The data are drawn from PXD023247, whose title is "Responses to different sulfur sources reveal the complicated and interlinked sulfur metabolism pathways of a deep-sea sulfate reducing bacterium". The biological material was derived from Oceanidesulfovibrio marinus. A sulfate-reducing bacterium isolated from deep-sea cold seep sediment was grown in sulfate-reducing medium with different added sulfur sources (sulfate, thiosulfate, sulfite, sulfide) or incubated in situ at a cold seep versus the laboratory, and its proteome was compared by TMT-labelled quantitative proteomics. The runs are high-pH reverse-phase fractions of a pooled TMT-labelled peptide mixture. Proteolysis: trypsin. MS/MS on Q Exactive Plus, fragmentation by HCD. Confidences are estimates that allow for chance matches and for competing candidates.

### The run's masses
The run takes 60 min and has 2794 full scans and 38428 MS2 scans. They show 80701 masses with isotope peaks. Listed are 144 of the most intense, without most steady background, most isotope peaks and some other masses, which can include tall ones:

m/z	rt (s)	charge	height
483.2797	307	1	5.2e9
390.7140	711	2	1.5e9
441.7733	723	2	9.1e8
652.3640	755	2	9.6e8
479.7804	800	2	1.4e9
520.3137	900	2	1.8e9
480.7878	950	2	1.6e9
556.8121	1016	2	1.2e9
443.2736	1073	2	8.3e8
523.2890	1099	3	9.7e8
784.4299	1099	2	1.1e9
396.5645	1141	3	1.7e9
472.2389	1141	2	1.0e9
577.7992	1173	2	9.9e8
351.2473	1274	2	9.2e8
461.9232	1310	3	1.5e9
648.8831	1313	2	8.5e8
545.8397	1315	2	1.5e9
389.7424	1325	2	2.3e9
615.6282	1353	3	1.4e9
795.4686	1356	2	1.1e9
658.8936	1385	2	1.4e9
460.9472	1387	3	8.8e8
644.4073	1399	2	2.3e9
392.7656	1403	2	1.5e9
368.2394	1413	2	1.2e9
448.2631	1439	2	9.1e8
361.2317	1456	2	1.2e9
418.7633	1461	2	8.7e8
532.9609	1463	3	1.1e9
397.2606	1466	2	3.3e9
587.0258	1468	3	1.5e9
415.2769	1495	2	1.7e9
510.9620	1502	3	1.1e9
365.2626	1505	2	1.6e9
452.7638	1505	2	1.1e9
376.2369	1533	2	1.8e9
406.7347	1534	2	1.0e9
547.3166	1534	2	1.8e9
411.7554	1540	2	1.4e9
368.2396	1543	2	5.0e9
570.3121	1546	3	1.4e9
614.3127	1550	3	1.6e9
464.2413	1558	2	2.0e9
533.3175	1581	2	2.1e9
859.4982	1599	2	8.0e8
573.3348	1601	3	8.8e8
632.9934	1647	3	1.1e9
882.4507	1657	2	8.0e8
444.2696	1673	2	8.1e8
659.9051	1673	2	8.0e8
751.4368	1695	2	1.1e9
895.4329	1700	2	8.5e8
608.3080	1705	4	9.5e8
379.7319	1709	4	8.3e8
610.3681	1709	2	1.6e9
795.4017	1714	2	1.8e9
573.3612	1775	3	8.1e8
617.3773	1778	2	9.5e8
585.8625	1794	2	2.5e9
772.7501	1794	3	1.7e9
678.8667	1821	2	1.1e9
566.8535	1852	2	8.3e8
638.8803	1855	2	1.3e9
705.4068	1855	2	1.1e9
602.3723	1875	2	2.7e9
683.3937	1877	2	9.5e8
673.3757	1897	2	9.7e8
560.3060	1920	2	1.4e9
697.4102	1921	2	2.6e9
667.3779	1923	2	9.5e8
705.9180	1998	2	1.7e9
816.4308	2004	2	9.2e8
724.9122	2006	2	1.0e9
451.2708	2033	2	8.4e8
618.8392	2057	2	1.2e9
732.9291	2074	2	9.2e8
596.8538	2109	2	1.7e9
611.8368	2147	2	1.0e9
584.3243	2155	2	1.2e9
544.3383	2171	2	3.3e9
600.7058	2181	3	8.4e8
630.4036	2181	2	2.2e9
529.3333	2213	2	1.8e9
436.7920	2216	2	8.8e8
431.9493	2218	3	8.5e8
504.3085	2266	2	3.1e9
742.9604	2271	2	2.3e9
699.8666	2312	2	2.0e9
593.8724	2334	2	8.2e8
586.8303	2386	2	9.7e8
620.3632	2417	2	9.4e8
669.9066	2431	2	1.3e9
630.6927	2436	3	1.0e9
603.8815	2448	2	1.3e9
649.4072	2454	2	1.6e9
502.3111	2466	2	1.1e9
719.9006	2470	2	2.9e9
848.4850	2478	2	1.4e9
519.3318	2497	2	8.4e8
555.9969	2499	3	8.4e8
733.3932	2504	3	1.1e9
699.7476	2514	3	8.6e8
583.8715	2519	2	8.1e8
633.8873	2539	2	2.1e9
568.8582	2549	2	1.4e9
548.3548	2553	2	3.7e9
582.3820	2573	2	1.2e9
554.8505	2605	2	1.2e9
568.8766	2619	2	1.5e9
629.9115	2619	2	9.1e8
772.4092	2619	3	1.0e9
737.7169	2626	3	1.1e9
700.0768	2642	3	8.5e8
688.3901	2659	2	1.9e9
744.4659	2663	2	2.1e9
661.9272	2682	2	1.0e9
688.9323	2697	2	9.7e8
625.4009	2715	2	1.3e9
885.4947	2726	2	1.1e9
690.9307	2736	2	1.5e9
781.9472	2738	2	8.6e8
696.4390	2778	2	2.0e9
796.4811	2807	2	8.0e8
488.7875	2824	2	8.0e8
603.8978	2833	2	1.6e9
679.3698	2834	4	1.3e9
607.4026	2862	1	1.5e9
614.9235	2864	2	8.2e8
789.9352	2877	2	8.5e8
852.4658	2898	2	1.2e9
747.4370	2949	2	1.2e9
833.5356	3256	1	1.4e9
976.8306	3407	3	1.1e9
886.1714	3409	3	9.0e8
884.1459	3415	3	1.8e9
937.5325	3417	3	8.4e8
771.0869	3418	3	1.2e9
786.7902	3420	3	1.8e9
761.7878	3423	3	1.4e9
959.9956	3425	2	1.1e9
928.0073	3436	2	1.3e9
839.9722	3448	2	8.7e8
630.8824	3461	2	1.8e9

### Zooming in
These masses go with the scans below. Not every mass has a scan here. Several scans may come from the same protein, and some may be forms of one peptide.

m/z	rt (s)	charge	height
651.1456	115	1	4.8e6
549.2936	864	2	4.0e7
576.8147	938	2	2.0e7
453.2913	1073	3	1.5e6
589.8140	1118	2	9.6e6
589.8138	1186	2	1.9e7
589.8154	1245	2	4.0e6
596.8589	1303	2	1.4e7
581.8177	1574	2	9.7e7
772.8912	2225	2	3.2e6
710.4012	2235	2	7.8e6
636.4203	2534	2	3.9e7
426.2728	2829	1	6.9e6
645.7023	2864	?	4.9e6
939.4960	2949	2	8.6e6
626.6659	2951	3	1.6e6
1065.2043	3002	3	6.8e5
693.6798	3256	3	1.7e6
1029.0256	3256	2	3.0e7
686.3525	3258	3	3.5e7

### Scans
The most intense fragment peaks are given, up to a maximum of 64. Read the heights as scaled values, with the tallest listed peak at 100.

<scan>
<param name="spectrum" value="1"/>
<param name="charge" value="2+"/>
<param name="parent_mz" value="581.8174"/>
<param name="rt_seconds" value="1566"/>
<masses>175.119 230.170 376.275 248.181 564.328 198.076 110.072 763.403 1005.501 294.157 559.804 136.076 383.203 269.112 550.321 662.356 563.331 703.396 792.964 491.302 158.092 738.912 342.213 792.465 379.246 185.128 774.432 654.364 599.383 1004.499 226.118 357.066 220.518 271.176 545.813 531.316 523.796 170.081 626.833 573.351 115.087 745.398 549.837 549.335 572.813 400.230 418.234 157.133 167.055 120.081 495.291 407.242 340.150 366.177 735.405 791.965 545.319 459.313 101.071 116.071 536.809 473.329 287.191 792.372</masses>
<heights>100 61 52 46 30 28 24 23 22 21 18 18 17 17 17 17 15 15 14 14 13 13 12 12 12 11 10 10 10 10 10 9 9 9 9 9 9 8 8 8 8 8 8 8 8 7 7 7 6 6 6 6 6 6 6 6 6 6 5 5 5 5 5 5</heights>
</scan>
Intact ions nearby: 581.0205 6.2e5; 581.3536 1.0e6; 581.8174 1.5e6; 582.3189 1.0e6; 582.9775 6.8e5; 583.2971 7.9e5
Call: [+229.1629]-GMLMTPQR (0.99)
Annotation:
m/z 101.071: immonium Q
m/z 158.092: y1-NH3
m/z 175.119: y1
m/z 230.170: intact tag
m/z 287.191: b1
m/z 383.203: y3-NH3
m/z 400.230: y3
m/z 418.234: b2
m/z 531.316: b3
m/z 572.813: precursor-H2O(2+)
m/z 662.356: b4
m/z 735.405: a5
m/z 745.398: y6
m/z 763.403: b5

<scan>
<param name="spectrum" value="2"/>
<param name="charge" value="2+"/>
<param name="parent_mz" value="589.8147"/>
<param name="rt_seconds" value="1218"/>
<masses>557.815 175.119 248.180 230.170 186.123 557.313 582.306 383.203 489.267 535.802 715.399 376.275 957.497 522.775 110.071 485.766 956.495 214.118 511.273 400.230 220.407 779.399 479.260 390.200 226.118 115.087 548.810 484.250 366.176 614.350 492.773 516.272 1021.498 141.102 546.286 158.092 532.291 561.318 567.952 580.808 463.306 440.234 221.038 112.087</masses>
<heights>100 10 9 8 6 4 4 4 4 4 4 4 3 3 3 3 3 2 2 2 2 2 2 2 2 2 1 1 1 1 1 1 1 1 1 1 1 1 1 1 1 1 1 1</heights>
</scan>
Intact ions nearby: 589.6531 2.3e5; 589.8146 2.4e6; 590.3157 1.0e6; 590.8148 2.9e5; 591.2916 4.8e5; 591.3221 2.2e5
Relative to scan 1, the neutral mass is about 15.99 Da heavier. Recurring here: that scan's y1 and y3. Shifted by that mass: scan 1's b5 to 779.399.
Call: [+229.1629]-GMLM[+15.9949]TPQR (0.50); [+229.1629]-GM[+15.9949]LMTPQR (0.40)
The doubt is over which residue is modified.
Annotation for the leading candidate:
m/z 112.087: immonium R-NH3
m/z 158.092: y1-NH3
m/z 175.119: y1
m/z 230.170: intact tag
m/z 383.203: y3-NH3
m/z 400.230: y3
m/z 484.250: y4-NH3
m/z 557.815: precursor-CH4SO(2+)
m/z 580.808: precursor-H2O(2+)
m/z 614.350: b4-CH4SO
m/z 715.399: b5-CH4SO
m/z 779.399: b5

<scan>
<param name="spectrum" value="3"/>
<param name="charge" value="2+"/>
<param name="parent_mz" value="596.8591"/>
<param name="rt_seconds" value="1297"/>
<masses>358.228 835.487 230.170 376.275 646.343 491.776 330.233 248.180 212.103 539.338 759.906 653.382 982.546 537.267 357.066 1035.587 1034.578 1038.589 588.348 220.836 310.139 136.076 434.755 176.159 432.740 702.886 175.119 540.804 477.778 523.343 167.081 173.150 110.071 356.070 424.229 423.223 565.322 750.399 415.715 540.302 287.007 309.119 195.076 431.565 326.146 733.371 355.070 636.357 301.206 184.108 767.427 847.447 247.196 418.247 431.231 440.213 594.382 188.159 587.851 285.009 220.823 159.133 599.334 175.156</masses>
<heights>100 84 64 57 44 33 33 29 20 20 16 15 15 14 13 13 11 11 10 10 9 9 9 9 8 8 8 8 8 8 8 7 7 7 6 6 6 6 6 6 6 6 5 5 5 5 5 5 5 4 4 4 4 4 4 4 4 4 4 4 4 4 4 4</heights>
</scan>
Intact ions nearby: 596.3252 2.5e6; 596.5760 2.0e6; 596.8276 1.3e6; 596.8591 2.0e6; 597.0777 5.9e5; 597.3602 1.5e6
Call: [+229.1629]-QPGSAFK[+229.1629] (0.80); something else (0.20)
Annotation:
m/z 230.170: intact tag
m/z 330.233: a1
m/z 358.228: b1
m/z 376.275: y1
m/z 418.247: y6(2+)
m/z 523.343: y2
m/z 587.851: precursor-H2O(2+)
m/z 588.348: precursor-NH3(2+)
m/z 594.382: y3
m/z 599.334: b4
m/z 835.487: y6

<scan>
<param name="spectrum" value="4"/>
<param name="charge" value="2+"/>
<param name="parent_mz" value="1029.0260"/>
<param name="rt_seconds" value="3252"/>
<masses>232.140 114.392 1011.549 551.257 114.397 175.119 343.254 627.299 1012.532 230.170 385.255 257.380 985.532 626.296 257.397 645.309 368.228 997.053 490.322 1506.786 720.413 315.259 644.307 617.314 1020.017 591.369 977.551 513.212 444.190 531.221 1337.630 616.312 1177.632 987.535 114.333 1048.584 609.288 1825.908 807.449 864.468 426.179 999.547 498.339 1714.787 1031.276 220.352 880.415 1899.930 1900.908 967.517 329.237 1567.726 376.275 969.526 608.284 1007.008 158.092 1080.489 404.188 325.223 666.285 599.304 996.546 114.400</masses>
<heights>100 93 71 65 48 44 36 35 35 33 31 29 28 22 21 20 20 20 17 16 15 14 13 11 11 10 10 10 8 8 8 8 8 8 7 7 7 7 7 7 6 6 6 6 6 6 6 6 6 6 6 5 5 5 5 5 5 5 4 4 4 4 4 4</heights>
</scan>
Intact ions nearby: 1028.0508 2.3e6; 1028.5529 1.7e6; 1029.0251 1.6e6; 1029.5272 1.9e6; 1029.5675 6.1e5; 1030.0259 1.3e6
Call: [+229.1629]-LFTESGLAETLDFGDGR (0.99)
Annotation:
m/z 158.092: y1-NH3
m/z 175.119: y1
m/z 230.170: intact tag
m/z 232.140: y2
m/z 315.259: a1
m/z 343.254: b1
m/z 404.188: y4
m/z 490.322: b2
m/z 551.257: y5
m/z 591.369: b3
m/z 666.285: y6
m/z 720.413: b4
m/z 807.449: b5
m/z 864.468: b6
m/z 880.415: y8
m/z 977.551: b7
m/z 1020.017: precursor-H2O(2+)
m/z 1048.584: b8
m/z 1080.489: y10
m/z 1177.632: b9
m/z 1337.630: y13
m/z 1506.786: b12
m/z 1567.726: y15
m/z 1714.787: y16
m/z 1825.908: b15

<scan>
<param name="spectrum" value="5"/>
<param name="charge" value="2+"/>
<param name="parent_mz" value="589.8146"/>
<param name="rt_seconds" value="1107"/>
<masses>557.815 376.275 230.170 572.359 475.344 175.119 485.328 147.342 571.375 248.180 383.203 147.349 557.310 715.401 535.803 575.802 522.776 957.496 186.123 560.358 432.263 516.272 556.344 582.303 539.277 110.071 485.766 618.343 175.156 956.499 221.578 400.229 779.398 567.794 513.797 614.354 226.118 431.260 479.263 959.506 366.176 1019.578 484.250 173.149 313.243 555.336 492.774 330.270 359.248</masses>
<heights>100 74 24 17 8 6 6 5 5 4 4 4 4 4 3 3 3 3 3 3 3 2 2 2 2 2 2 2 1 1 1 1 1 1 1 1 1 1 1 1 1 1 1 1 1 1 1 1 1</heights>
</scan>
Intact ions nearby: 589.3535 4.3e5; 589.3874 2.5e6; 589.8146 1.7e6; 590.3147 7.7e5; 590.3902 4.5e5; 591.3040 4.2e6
Call: [+229.1629]-GMLM[+15.9949]TPQR (0.45); [+229.1629]-GM[+15.9949]LMTPQR (0.40)
The doubt is over which residue is modified.
Annotation for the leading candidate:
m/z 175.119: y1
m/z 230.170: intact tag
m/z 383.203: y3-NH3
m/z 400.229: y3
m/z 484.250: y4-NH3
m/z 557.815: precursor-CH4SO(2+)
m/z 614.354: b4-CH4SO
m/z 715.401: b5-CH4SO
m/z 779.398: b5

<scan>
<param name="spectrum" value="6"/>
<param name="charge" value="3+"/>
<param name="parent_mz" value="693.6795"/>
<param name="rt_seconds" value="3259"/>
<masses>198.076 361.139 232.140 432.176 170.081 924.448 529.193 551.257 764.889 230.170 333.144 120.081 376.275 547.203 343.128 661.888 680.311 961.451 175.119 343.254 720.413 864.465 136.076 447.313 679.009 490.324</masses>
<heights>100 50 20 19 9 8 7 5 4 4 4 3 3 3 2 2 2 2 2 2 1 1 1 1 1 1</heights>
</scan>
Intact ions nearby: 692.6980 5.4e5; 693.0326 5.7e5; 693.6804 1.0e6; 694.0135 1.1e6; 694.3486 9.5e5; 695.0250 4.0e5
Call: [+229.1629]-LFTESGLAETLDFGDGR with a sodium ion in place of a proton (+21.982 Da) (unlocalised) (0.40); something else (0.60)
Annotation:
m/z 120.081: immonium F
m/z 175.119: y1
m/z 230.170: intact tag
m/z 232.140: y2
m/z 343.254: b1
m/z 490.324: b2
m/z 551.257: y5
m/z 680.311: y13(2+)
m/z 720.413: b4
m/z 864.465: b6

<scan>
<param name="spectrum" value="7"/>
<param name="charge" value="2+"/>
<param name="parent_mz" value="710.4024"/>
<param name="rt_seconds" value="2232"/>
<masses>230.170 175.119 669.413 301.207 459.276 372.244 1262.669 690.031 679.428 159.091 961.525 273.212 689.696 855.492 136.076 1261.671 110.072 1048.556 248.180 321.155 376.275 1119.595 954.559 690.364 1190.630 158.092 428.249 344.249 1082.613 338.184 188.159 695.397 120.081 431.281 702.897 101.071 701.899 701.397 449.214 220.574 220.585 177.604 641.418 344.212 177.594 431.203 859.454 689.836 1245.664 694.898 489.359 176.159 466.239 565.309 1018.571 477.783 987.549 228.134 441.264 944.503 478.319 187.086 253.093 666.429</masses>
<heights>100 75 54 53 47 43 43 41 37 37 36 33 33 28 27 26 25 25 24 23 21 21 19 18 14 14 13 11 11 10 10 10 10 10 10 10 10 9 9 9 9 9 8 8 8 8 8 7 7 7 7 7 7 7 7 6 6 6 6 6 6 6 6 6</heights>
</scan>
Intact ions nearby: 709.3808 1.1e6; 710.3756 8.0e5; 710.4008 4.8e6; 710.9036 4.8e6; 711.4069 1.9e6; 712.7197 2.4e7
Call: [+229.1629]-AASPIWVQYR (0.99)
Annotation:
m/z 101.071: immonium Q
m/z 136.076: immonium Y
m/z 158.092: y1-NH3
m/z 159.091: immonium W
m/z 175.119: y1
m/z 228.134: int(VQ)
m/z 230.170: intact tag
m/z 273.212: a1
m/z 301.207: b1
m/z 321.155: y2-NH3
m/z 338.184: y2
m/z 344.249: a2
m/z 372.244: b2
m/z 431.281: a3
m/z 441.264: b3-H2O
m/z 449.214: y3-NH3
m/z 459.276: b3
m/z 466.239: y3
m/z 565.309: y4
m/z 641.418: a5
m/z 669.413: b5
m/z 701.397: precursor-H2O(2+)
m/z 701.899: precursor-H2O(2+) M+1
m/z 855.492: b6
m/z 944.503: y7-NH3
m/z 954.559: b7
m/z 961.525: y7
m/z 1048.556: y8
m/z 1082.613: b8
m/z 1119.595: y9

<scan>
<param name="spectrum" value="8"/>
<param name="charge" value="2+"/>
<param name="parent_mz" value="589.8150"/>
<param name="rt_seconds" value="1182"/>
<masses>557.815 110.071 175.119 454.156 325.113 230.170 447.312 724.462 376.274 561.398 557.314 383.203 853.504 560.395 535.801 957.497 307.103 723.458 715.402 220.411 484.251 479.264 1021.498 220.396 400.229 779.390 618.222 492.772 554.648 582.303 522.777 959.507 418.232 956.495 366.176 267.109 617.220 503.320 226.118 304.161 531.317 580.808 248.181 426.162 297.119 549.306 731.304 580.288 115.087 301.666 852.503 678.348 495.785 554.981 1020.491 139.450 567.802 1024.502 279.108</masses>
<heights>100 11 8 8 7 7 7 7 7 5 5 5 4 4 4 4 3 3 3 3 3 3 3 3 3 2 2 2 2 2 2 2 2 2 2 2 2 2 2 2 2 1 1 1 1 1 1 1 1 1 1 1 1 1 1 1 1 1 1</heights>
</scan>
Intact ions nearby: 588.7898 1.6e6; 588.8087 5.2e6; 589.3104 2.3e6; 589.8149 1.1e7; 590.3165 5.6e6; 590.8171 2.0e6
Relative to scan 1, this peptide measures about 16.00 Da heavier. Shared peaks include that scan's b2, b3, y1 and y3. Shifted by that mass: that scan's b4 to 678.348, b5 to 779.390.
Call: [+229.1629]-GMLM[+15.9949]TPQR (0.90)
Annotation:
m/z 175.119: y1
m/z 230.170: intact tag
m/z 383.203: y3-NH3
m/z 400.229: y3
m/z 418.232: b2
m/z 484.251: y4-NH3
m/z 503.320: a3
m/z 531.317: b3
m/z 557.815: precursor-CH4SO(2+)
m/z 580.808: precursor-H2O(2+)
m/z 678.348: b4
m/z 715.402: b5-CH4SO
m/z 779.390: b5

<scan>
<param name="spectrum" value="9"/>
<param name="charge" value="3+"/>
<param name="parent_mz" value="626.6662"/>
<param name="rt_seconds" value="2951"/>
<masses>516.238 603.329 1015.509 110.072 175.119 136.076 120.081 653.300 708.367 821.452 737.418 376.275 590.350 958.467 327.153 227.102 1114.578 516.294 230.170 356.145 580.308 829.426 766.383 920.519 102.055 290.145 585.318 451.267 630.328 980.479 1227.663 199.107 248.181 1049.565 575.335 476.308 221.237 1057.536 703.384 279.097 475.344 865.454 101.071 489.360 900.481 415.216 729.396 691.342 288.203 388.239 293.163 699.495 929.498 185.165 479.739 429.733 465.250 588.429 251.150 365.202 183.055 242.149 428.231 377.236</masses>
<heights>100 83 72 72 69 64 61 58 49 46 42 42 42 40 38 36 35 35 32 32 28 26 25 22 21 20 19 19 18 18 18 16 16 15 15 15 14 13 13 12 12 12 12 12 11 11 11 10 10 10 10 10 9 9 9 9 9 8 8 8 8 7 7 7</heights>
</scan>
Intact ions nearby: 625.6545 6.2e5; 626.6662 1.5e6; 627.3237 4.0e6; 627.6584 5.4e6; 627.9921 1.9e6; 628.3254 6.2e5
Call: [+229.1629]-GTQSPEEVLQEYLR (0.99)
Annotation:
m/z 101.071: immonium Q
m/z 102.055: immonium E
m/z 136.076: immonium Y
m/z 175.119: y1
m/z 230.170: intact tag
m/z 288.203: y2
m/z 356.145: int(PEE)
m/z 388.239: b2
m/z 451.267: y3
m/z 516.294: b3
m/z 575.335: a4
m/z 580.308: y4
m/z 585.318: b4-H2O
m/z 603.329: b4
m/z 691.342: y5-NH3
m/z 708.367: y5
m/z 821.452: y6
m/z 829.426: b6
m/z 920.519: y7
m/z 958.467: b7
m/z 1049.565: y8
m/z 1057.536: b8
Likely interfering peptide: [+229.1629]-FVNFYDVIHPEDR (3+), giving y2 290.145, b2 476.308, y4 516.238, b3 590.350, y5 653.300, b4 737.418, y6 766.383, y7 865.454, b5 900.481, y8 980.479, b6 1015.509, b7 1114.578, b8 1227.663

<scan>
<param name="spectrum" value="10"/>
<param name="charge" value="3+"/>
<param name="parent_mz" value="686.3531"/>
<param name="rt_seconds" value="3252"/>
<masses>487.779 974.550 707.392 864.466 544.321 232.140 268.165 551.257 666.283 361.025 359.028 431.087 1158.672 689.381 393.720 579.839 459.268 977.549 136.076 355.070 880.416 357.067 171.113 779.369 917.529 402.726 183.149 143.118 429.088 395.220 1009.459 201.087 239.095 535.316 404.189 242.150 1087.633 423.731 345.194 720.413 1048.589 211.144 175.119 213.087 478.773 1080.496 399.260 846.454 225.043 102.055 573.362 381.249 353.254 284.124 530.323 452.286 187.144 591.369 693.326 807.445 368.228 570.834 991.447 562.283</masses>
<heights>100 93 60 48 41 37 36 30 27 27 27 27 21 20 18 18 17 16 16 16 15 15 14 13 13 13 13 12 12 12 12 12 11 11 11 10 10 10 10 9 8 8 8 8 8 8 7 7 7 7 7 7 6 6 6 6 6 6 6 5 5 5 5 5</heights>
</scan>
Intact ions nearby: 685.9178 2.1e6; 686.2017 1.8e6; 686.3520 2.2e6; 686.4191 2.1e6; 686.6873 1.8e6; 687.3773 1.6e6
Same neutral mass as scan 4, at another charge and at about the same time. The peaks in common include scan 4's b8, y1, y2, y4, y5, y6, y8 and y10.
Call: [+229.1629]-LFTESGLAETLDFGDGR (0.99)
Annotation:
m/z 102.055: immonium E
m/z 175.119: y1
m/z 232.140: y2
m/z 242.150: int(GLA)
m/z 404.189: y4
m/z 551.257: y5
m/z 573.362: b3-H2O
m/z 591.369: b3
m/z 666.283: y6
m/z 720.413: b4
m/z 779.369: y7
m/z 807.445: b5
m/z 846.454: b6-H2O
m/z 864.466: b6
m/z 880.416: y8
m/z 977.549: b7
m/z 991.447: y9-H2O
m/z 1009.459: y9
m/z 1048.589: b8
m/z 1080.496: y10

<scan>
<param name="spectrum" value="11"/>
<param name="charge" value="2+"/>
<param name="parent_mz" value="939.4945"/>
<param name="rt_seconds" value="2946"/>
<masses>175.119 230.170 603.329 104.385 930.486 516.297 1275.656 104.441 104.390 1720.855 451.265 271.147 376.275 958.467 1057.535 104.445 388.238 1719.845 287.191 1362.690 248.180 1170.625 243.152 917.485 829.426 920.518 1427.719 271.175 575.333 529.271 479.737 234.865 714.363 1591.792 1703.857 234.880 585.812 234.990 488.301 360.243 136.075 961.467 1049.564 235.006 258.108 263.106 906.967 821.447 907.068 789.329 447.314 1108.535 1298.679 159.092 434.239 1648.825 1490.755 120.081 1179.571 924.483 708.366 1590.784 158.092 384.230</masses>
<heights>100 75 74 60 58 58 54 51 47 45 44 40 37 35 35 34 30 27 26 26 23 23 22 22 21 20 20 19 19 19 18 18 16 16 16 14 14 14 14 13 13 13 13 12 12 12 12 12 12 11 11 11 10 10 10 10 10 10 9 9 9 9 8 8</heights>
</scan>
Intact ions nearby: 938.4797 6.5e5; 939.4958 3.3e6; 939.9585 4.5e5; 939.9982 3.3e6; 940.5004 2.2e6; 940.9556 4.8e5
The same neutral mass as scan 9, at another charge and at about the same time. Recurring here: that scan's b7, b8, y1, y3, y5, y6, y7 and y8.
Call: [+229.1629]-GTQSPEEVLQEYLR (0.99)
Annotation:
m/z 136.075: immonium Y
m/z 158.092: y1-NH3
m/z 175.119: y1
m/z 230.170: intact tag
m/z 258.108: int(QE)
m/z 271.175: y2-NH3
m/z 287.191: b1
m/z 360.243: a2
m/z 388.238: b2
m/z 434.239: y3-NH3
m/z 451.265: y3
m/z 488.301: a3
m/z 516.297: b3
m/z 575.333: a4
m/z 603.329: b4
m/z 708.366: y5
m/z 821.447: y6
m/z 829.426: b6
m/z 920.518: y7
m/z 930.486: precursor-H2O(2+)
m/z 958.467: b7
m/z 1049.564: y8
m/z 1057.535: b8
m/z 1170.625: b9
m/z 1275.656: y10
m/z 1298.679: b10
m/z 1362.690: y11
m/z 1427.719: b11
m/z 1490.755: y12
m/z 1590.784: b12
m/z 1591.792: y13
m/z 1703.857: b13

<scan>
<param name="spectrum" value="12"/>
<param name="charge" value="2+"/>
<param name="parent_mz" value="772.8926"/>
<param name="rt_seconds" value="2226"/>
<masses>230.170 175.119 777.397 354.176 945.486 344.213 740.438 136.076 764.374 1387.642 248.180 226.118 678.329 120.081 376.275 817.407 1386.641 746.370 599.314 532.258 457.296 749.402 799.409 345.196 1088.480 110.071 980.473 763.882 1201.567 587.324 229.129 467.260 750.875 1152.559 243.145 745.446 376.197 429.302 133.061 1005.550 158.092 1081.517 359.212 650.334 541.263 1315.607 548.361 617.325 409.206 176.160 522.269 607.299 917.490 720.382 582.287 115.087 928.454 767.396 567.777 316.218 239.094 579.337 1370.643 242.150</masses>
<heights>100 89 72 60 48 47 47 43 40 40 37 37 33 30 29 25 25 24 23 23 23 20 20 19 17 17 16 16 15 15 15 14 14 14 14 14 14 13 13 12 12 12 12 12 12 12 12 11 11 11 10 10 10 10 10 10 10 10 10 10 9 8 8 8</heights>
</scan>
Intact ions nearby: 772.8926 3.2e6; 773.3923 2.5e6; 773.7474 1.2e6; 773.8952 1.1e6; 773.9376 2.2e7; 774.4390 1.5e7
Call: [+229.1629]-NLC[+57.0215]EAYTAFAR (0.99)
Annotation:
m/z 120.081: immonium F
m/z 136.076: immonium Y
m/z 158.092: y1-NH3
m/z 175.119: y1
m/z 229.129: y2-NH3
m/z 230.170: intact tag
m/z 316.218: a1
m/z 344.213: b1
m/z 376.197: y3-NH3
m/z 429.302: a2
m/z 457.296: b2
m/z 599.314: b3-H2O
m/z 617.325: b3
m/z 746.370: b4
m/z 763.882: precursor-H2O(2+)
m/z 764.374: precursor-NH3(2+)
m/z 799.409: y7
m/z 817.407: b5
m/z 928.454: y8
m/z 980.473: b6
m/z 1081.517: b7
m/z 1088.480: y9
m/z 1152.559: b8
m/z 1201.567: y10

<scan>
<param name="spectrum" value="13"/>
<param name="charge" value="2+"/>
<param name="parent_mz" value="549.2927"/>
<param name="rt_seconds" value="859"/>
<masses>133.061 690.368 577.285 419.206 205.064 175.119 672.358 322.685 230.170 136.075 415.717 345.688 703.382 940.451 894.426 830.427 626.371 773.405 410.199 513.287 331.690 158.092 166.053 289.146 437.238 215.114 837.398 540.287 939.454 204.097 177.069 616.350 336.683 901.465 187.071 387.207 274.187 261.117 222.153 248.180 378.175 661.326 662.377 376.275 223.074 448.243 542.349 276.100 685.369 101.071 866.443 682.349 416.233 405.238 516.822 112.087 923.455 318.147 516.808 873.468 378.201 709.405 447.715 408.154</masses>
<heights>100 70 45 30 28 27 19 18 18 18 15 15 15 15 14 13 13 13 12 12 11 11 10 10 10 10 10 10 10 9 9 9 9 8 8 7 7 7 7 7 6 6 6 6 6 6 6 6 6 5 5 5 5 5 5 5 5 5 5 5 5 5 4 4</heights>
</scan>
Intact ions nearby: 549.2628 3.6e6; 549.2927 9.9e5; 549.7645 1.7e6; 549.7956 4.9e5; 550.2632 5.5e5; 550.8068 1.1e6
Call: [+229.1629]-GESISYGR (0.99)
Annotation:
m/z 112.087: immonium R-NH3
m/z 136.075: immonium Y
m/z 158.092: y1-NH3
m/z 175.119: y1
m/z 215.114: y2-NH3
m/z 230.170: intact tag
m/z 378.175: y3-NH3
m/z 416.233: b2
m/z 540.287: precursor-H2O(2+)
m/z 616.350: b4
m/z 682.349: y6
m/z 685.369: b5-H2O
m/z 703.382: b5
m/z 866.443: b6

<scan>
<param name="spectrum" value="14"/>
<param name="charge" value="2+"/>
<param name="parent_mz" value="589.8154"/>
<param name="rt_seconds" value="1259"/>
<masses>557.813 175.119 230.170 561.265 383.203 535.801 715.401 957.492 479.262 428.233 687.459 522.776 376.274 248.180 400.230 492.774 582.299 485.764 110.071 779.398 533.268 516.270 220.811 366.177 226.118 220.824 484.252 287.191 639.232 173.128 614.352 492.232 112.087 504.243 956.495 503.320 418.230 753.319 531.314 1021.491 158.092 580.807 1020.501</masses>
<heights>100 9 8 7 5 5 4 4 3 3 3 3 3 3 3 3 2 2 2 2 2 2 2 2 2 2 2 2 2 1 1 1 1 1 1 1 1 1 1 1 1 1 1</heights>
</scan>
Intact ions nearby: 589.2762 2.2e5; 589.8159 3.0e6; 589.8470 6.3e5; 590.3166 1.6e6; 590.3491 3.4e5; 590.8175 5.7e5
Same precursor as scan 8. The peaks in common include scan 8's b2, b3, b5, y1 and y3.
Call: [+229.1629]-GMLM[+15.9949]TPQR (0.90)
Annotation:
m/z 112.087: immonium R-NH3
m/z 158.092: y1-NH3
m/z 175.119: y1
m/z 230.170: intact tag
m/z 287.191: b1
m/z 383.203: y3-NH3
m/z 400.230: y3
m/z 418.230: b2
m/z 484.252: y4-NH3
m/z 503.320: a3
m/z 531.314: b3
m/z 557.813: precursor-CH4SO(2+)
m/z 580.807: precursor-H2O(2+)
m/z 614.352: b4-CH4SO
m/z 715.401: b5-CH4SO
m/z 779.398: b5

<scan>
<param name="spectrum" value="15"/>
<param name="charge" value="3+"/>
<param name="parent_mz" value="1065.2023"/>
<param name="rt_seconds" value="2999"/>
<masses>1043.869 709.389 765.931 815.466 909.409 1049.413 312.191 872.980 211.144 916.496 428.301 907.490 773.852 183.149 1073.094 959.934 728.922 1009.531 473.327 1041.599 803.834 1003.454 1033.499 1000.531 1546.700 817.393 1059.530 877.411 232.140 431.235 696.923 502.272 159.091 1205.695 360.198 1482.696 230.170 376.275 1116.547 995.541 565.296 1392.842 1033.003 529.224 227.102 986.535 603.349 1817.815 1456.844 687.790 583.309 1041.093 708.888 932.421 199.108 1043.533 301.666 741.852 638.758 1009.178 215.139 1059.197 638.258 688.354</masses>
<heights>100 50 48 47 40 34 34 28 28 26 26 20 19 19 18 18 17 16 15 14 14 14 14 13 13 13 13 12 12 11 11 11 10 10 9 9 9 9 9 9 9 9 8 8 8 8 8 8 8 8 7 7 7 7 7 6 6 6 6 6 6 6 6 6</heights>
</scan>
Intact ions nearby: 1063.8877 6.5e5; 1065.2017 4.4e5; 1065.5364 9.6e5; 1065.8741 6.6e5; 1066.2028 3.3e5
Call: not identified

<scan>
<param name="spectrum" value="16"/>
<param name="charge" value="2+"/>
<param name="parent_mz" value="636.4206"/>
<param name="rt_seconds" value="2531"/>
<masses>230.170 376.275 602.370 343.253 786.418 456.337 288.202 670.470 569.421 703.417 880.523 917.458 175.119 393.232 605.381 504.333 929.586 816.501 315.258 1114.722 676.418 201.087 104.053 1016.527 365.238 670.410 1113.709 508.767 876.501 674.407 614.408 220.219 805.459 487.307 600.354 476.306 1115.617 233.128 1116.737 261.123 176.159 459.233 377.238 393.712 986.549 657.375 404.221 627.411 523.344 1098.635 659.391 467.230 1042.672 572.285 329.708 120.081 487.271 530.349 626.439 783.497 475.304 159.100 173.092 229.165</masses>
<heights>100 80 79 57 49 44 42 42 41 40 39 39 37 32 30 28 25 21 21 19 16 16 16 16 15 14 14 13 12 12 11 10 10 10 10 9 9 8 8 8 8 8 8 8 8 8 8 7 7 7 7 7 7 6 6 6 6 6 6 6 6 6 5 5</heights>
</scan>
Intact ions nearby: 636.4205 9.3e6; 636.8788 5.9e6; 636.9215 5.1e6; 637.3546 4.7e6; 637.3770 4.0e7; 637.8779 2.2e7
Call: [+229.1629]-LLLTPEK[+229.1629] (0.99)
Annotation:
m/z 230.170: intact tag
m/z 315.258: a1
m/z 343.253: b1
m/z 376.275: y1
m/z 456.337: b2
m/z 487.307: y2-H2O
m/z 569.421: b3
m/z 602.370: y3
m/z 627.411: precursor-H2O(2+)
m/z 670.470: b4
m/z 703.417: y4
m/z 816.501: y5
m/z 929.586: y6

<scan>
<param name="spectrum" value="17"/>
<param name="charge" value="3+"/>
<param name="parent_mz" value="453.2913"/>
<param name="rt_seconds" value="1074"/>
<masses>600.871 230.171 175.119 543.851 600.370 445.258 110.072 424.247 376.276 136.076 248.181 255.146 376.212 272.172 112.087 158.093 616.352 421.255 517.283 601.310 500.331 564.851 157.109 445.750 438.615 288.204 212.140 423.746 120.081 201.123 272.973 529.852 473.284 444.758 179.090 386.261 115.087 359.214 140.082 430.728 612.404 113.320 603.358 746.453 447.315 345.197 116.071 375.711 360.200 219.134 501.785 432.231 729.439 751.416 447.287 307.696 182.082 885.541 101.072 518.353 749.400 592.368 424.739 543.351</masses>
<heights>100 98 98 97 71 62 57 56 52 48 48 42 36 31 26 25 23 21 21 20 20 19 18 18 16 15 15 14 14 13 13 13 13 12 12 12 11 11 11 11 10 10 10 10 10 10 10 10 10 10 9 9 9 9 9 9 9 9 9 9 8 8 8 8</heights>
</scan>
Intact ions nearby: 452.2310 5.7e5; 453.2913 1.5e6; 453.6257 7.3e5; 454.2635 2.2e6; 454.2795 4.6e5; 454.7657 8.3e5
Call: [+229.1629]-EGTVIK[+229.1629]PR (0.99)
Annotation:
m/z 112.087: immonium R-NH3
m/z 157.109: y1-H2O
m/z 158.093: y1-NH3
m/z 175.119: y1
m/z 230.171: intact tag
m/z 255.146: y2-NH3
m/z 272.172: y2
m/z 359.214: b1
m/z 447.287: precursor-H2O(3+)
m/z 500.331: y7(2+)
m/z 517.283: b3
m/z 543.851: b6(2+)
m/z 612.404: y3-NH3
m/z 616.352: b4
m/z 729.439: b5

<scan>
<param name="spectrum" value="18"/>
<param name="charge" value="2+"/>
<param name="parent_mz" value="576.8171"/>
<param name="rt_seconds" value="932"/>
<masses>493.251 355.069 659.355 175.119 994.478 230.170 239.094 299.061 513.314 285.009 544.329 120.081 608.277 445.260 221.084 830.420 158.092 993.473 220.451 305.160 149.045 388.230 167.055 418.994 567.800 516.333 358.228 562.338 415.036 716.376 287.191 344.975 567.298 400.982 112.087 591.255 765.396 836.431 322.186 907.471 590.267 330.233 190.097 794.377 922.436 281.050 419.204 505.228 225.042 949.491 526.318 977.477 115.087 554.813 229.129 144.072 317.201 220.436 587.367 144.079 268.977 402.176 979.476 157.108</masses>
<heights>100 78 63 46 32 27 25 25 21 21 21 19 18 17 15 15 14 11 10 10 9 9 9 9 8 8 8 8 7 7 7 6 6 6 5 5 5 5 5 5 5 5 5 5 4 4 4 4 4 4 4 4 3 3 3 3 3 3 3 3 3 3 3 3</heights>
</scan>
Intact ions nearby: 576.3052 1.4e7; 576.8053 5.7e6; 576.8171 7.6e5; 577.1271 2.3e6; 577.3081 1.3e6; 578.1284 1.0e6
Call: [+229.1629]-SYGVEAAAR (0.90)
Annotation:
m/z 112.087: immonium R-NH3
m/z 157.108: y1-H2O
m/z 158.092: y1-NH3
m/z 175.119: y1
m/z 229.129: y2-NH3
m/z 230.170: intact tag
m/z 317.201: b1
m/z 388.230: y4
m/z 765.396: b5
m/z 836.431: b6
m/z 907.471: b7

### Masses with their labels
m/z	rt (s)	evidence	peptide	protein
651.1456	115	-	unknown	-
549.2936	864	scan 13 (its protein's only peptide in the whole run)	[+229.1629]-GESISYGR	alr (rests on one peptide)
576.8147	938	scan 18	[+229.1629]-SYGVEAAAR	Penicillin-binding protein 1A (A0A6P1ZC20)
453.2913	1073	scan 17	[+229.1629]-EGTVIK[+229.1629]PR	Penicillin-binding protein 1A (A0A6P1ZC20)
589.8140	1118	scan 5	[+229.1629]-GMLM[+15.9949]TPQR (site uncertain)	Ferric uptake regulation protein (A0A6P1ZFY4)
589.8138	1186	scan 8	[+229.1629]-GMLM[+15.9949]TPQR	Ferric uptake regulation protein (A0A6P1ZFY4)
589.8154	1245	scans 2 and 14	[+229.1629]-GMLM[+15.9949]TPQR	Ferric uptake regulation protein (A0A6P1ZFY4)
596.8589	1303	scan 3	[+229.1629]-QPGSAFK[+229.1629] (uncertain)	Penicillin-binding protein 1A (A0A6P1ZC20), if the peptide is right
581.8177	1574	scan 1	[+229.1629]-GMLMTPQR	Ferric uptake regulation protein (A0A6P1ZFY4)
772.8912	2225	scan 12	[+229.1629]-NLC[+57.0215]EAYTAFAR	Penicillin-binding protein 1A (A0A6P1ZC20)
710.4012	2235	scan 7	[+229.1629]-AASPIWVQYR	Penicillin-binding protein 1A (A0A6P1ZC20)
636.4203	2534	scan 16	[+229.1629]-LLLTPEK[+229.1629]	Penicillin-binding protein 1A (A0A6P1ZC20)
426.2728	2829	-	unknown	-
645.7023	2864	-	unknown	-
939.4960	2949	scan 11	[+229.1629]-GTQSPEEVLQEYLR	Ferric uptake regulation protein (A0A6P1ZFY4)
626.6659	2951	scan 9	[+229.1629]-GTQSPEEVLQEYLR	Ferric uptake regulation protein (A0A6P1ZFY4)
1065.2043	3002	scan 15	unknown	-
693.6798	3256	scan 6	[+229.1629]-LFTESGLAETLDFGDGR, carrying a sodium ion in place of a proton (+21.982 Da) at an undetermined site (only a guess)	Ferric uptake regulation protein (A0A6P1ZFY4), if the peptide is right
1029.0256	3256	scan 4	[+229.1629]-LFTESGLAETLDFGDGR	Ferric uptake regulation protein (A0A6P1ZFY4)
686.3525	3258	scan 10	[+229.1629]-LFTESGLAETLDFGDGR	Ferric uptake regulation protein (A0A6P1ZFY4)

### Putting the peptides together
- Scans 1, 2, 4, 5, 8, 9, 10, 11 and 14: 3 peptides of Ferric uptake regulation protein (DQK91_17445, A0A6P1ZFY4). These scans cover residues 2-15, 18-25 and 66-82 of its 146 residues. Scan 6 may belong here too.
- Scans 7, 12, 16, 17 and 18: 5 peptides of Penicillin-binding protein 1A (DQK91_19885, A0A6P1ZC20). These scans cover residues 131-137, 175-183, 602-620 and 720-729 of its 809 residues. Scan 3 may belong here too.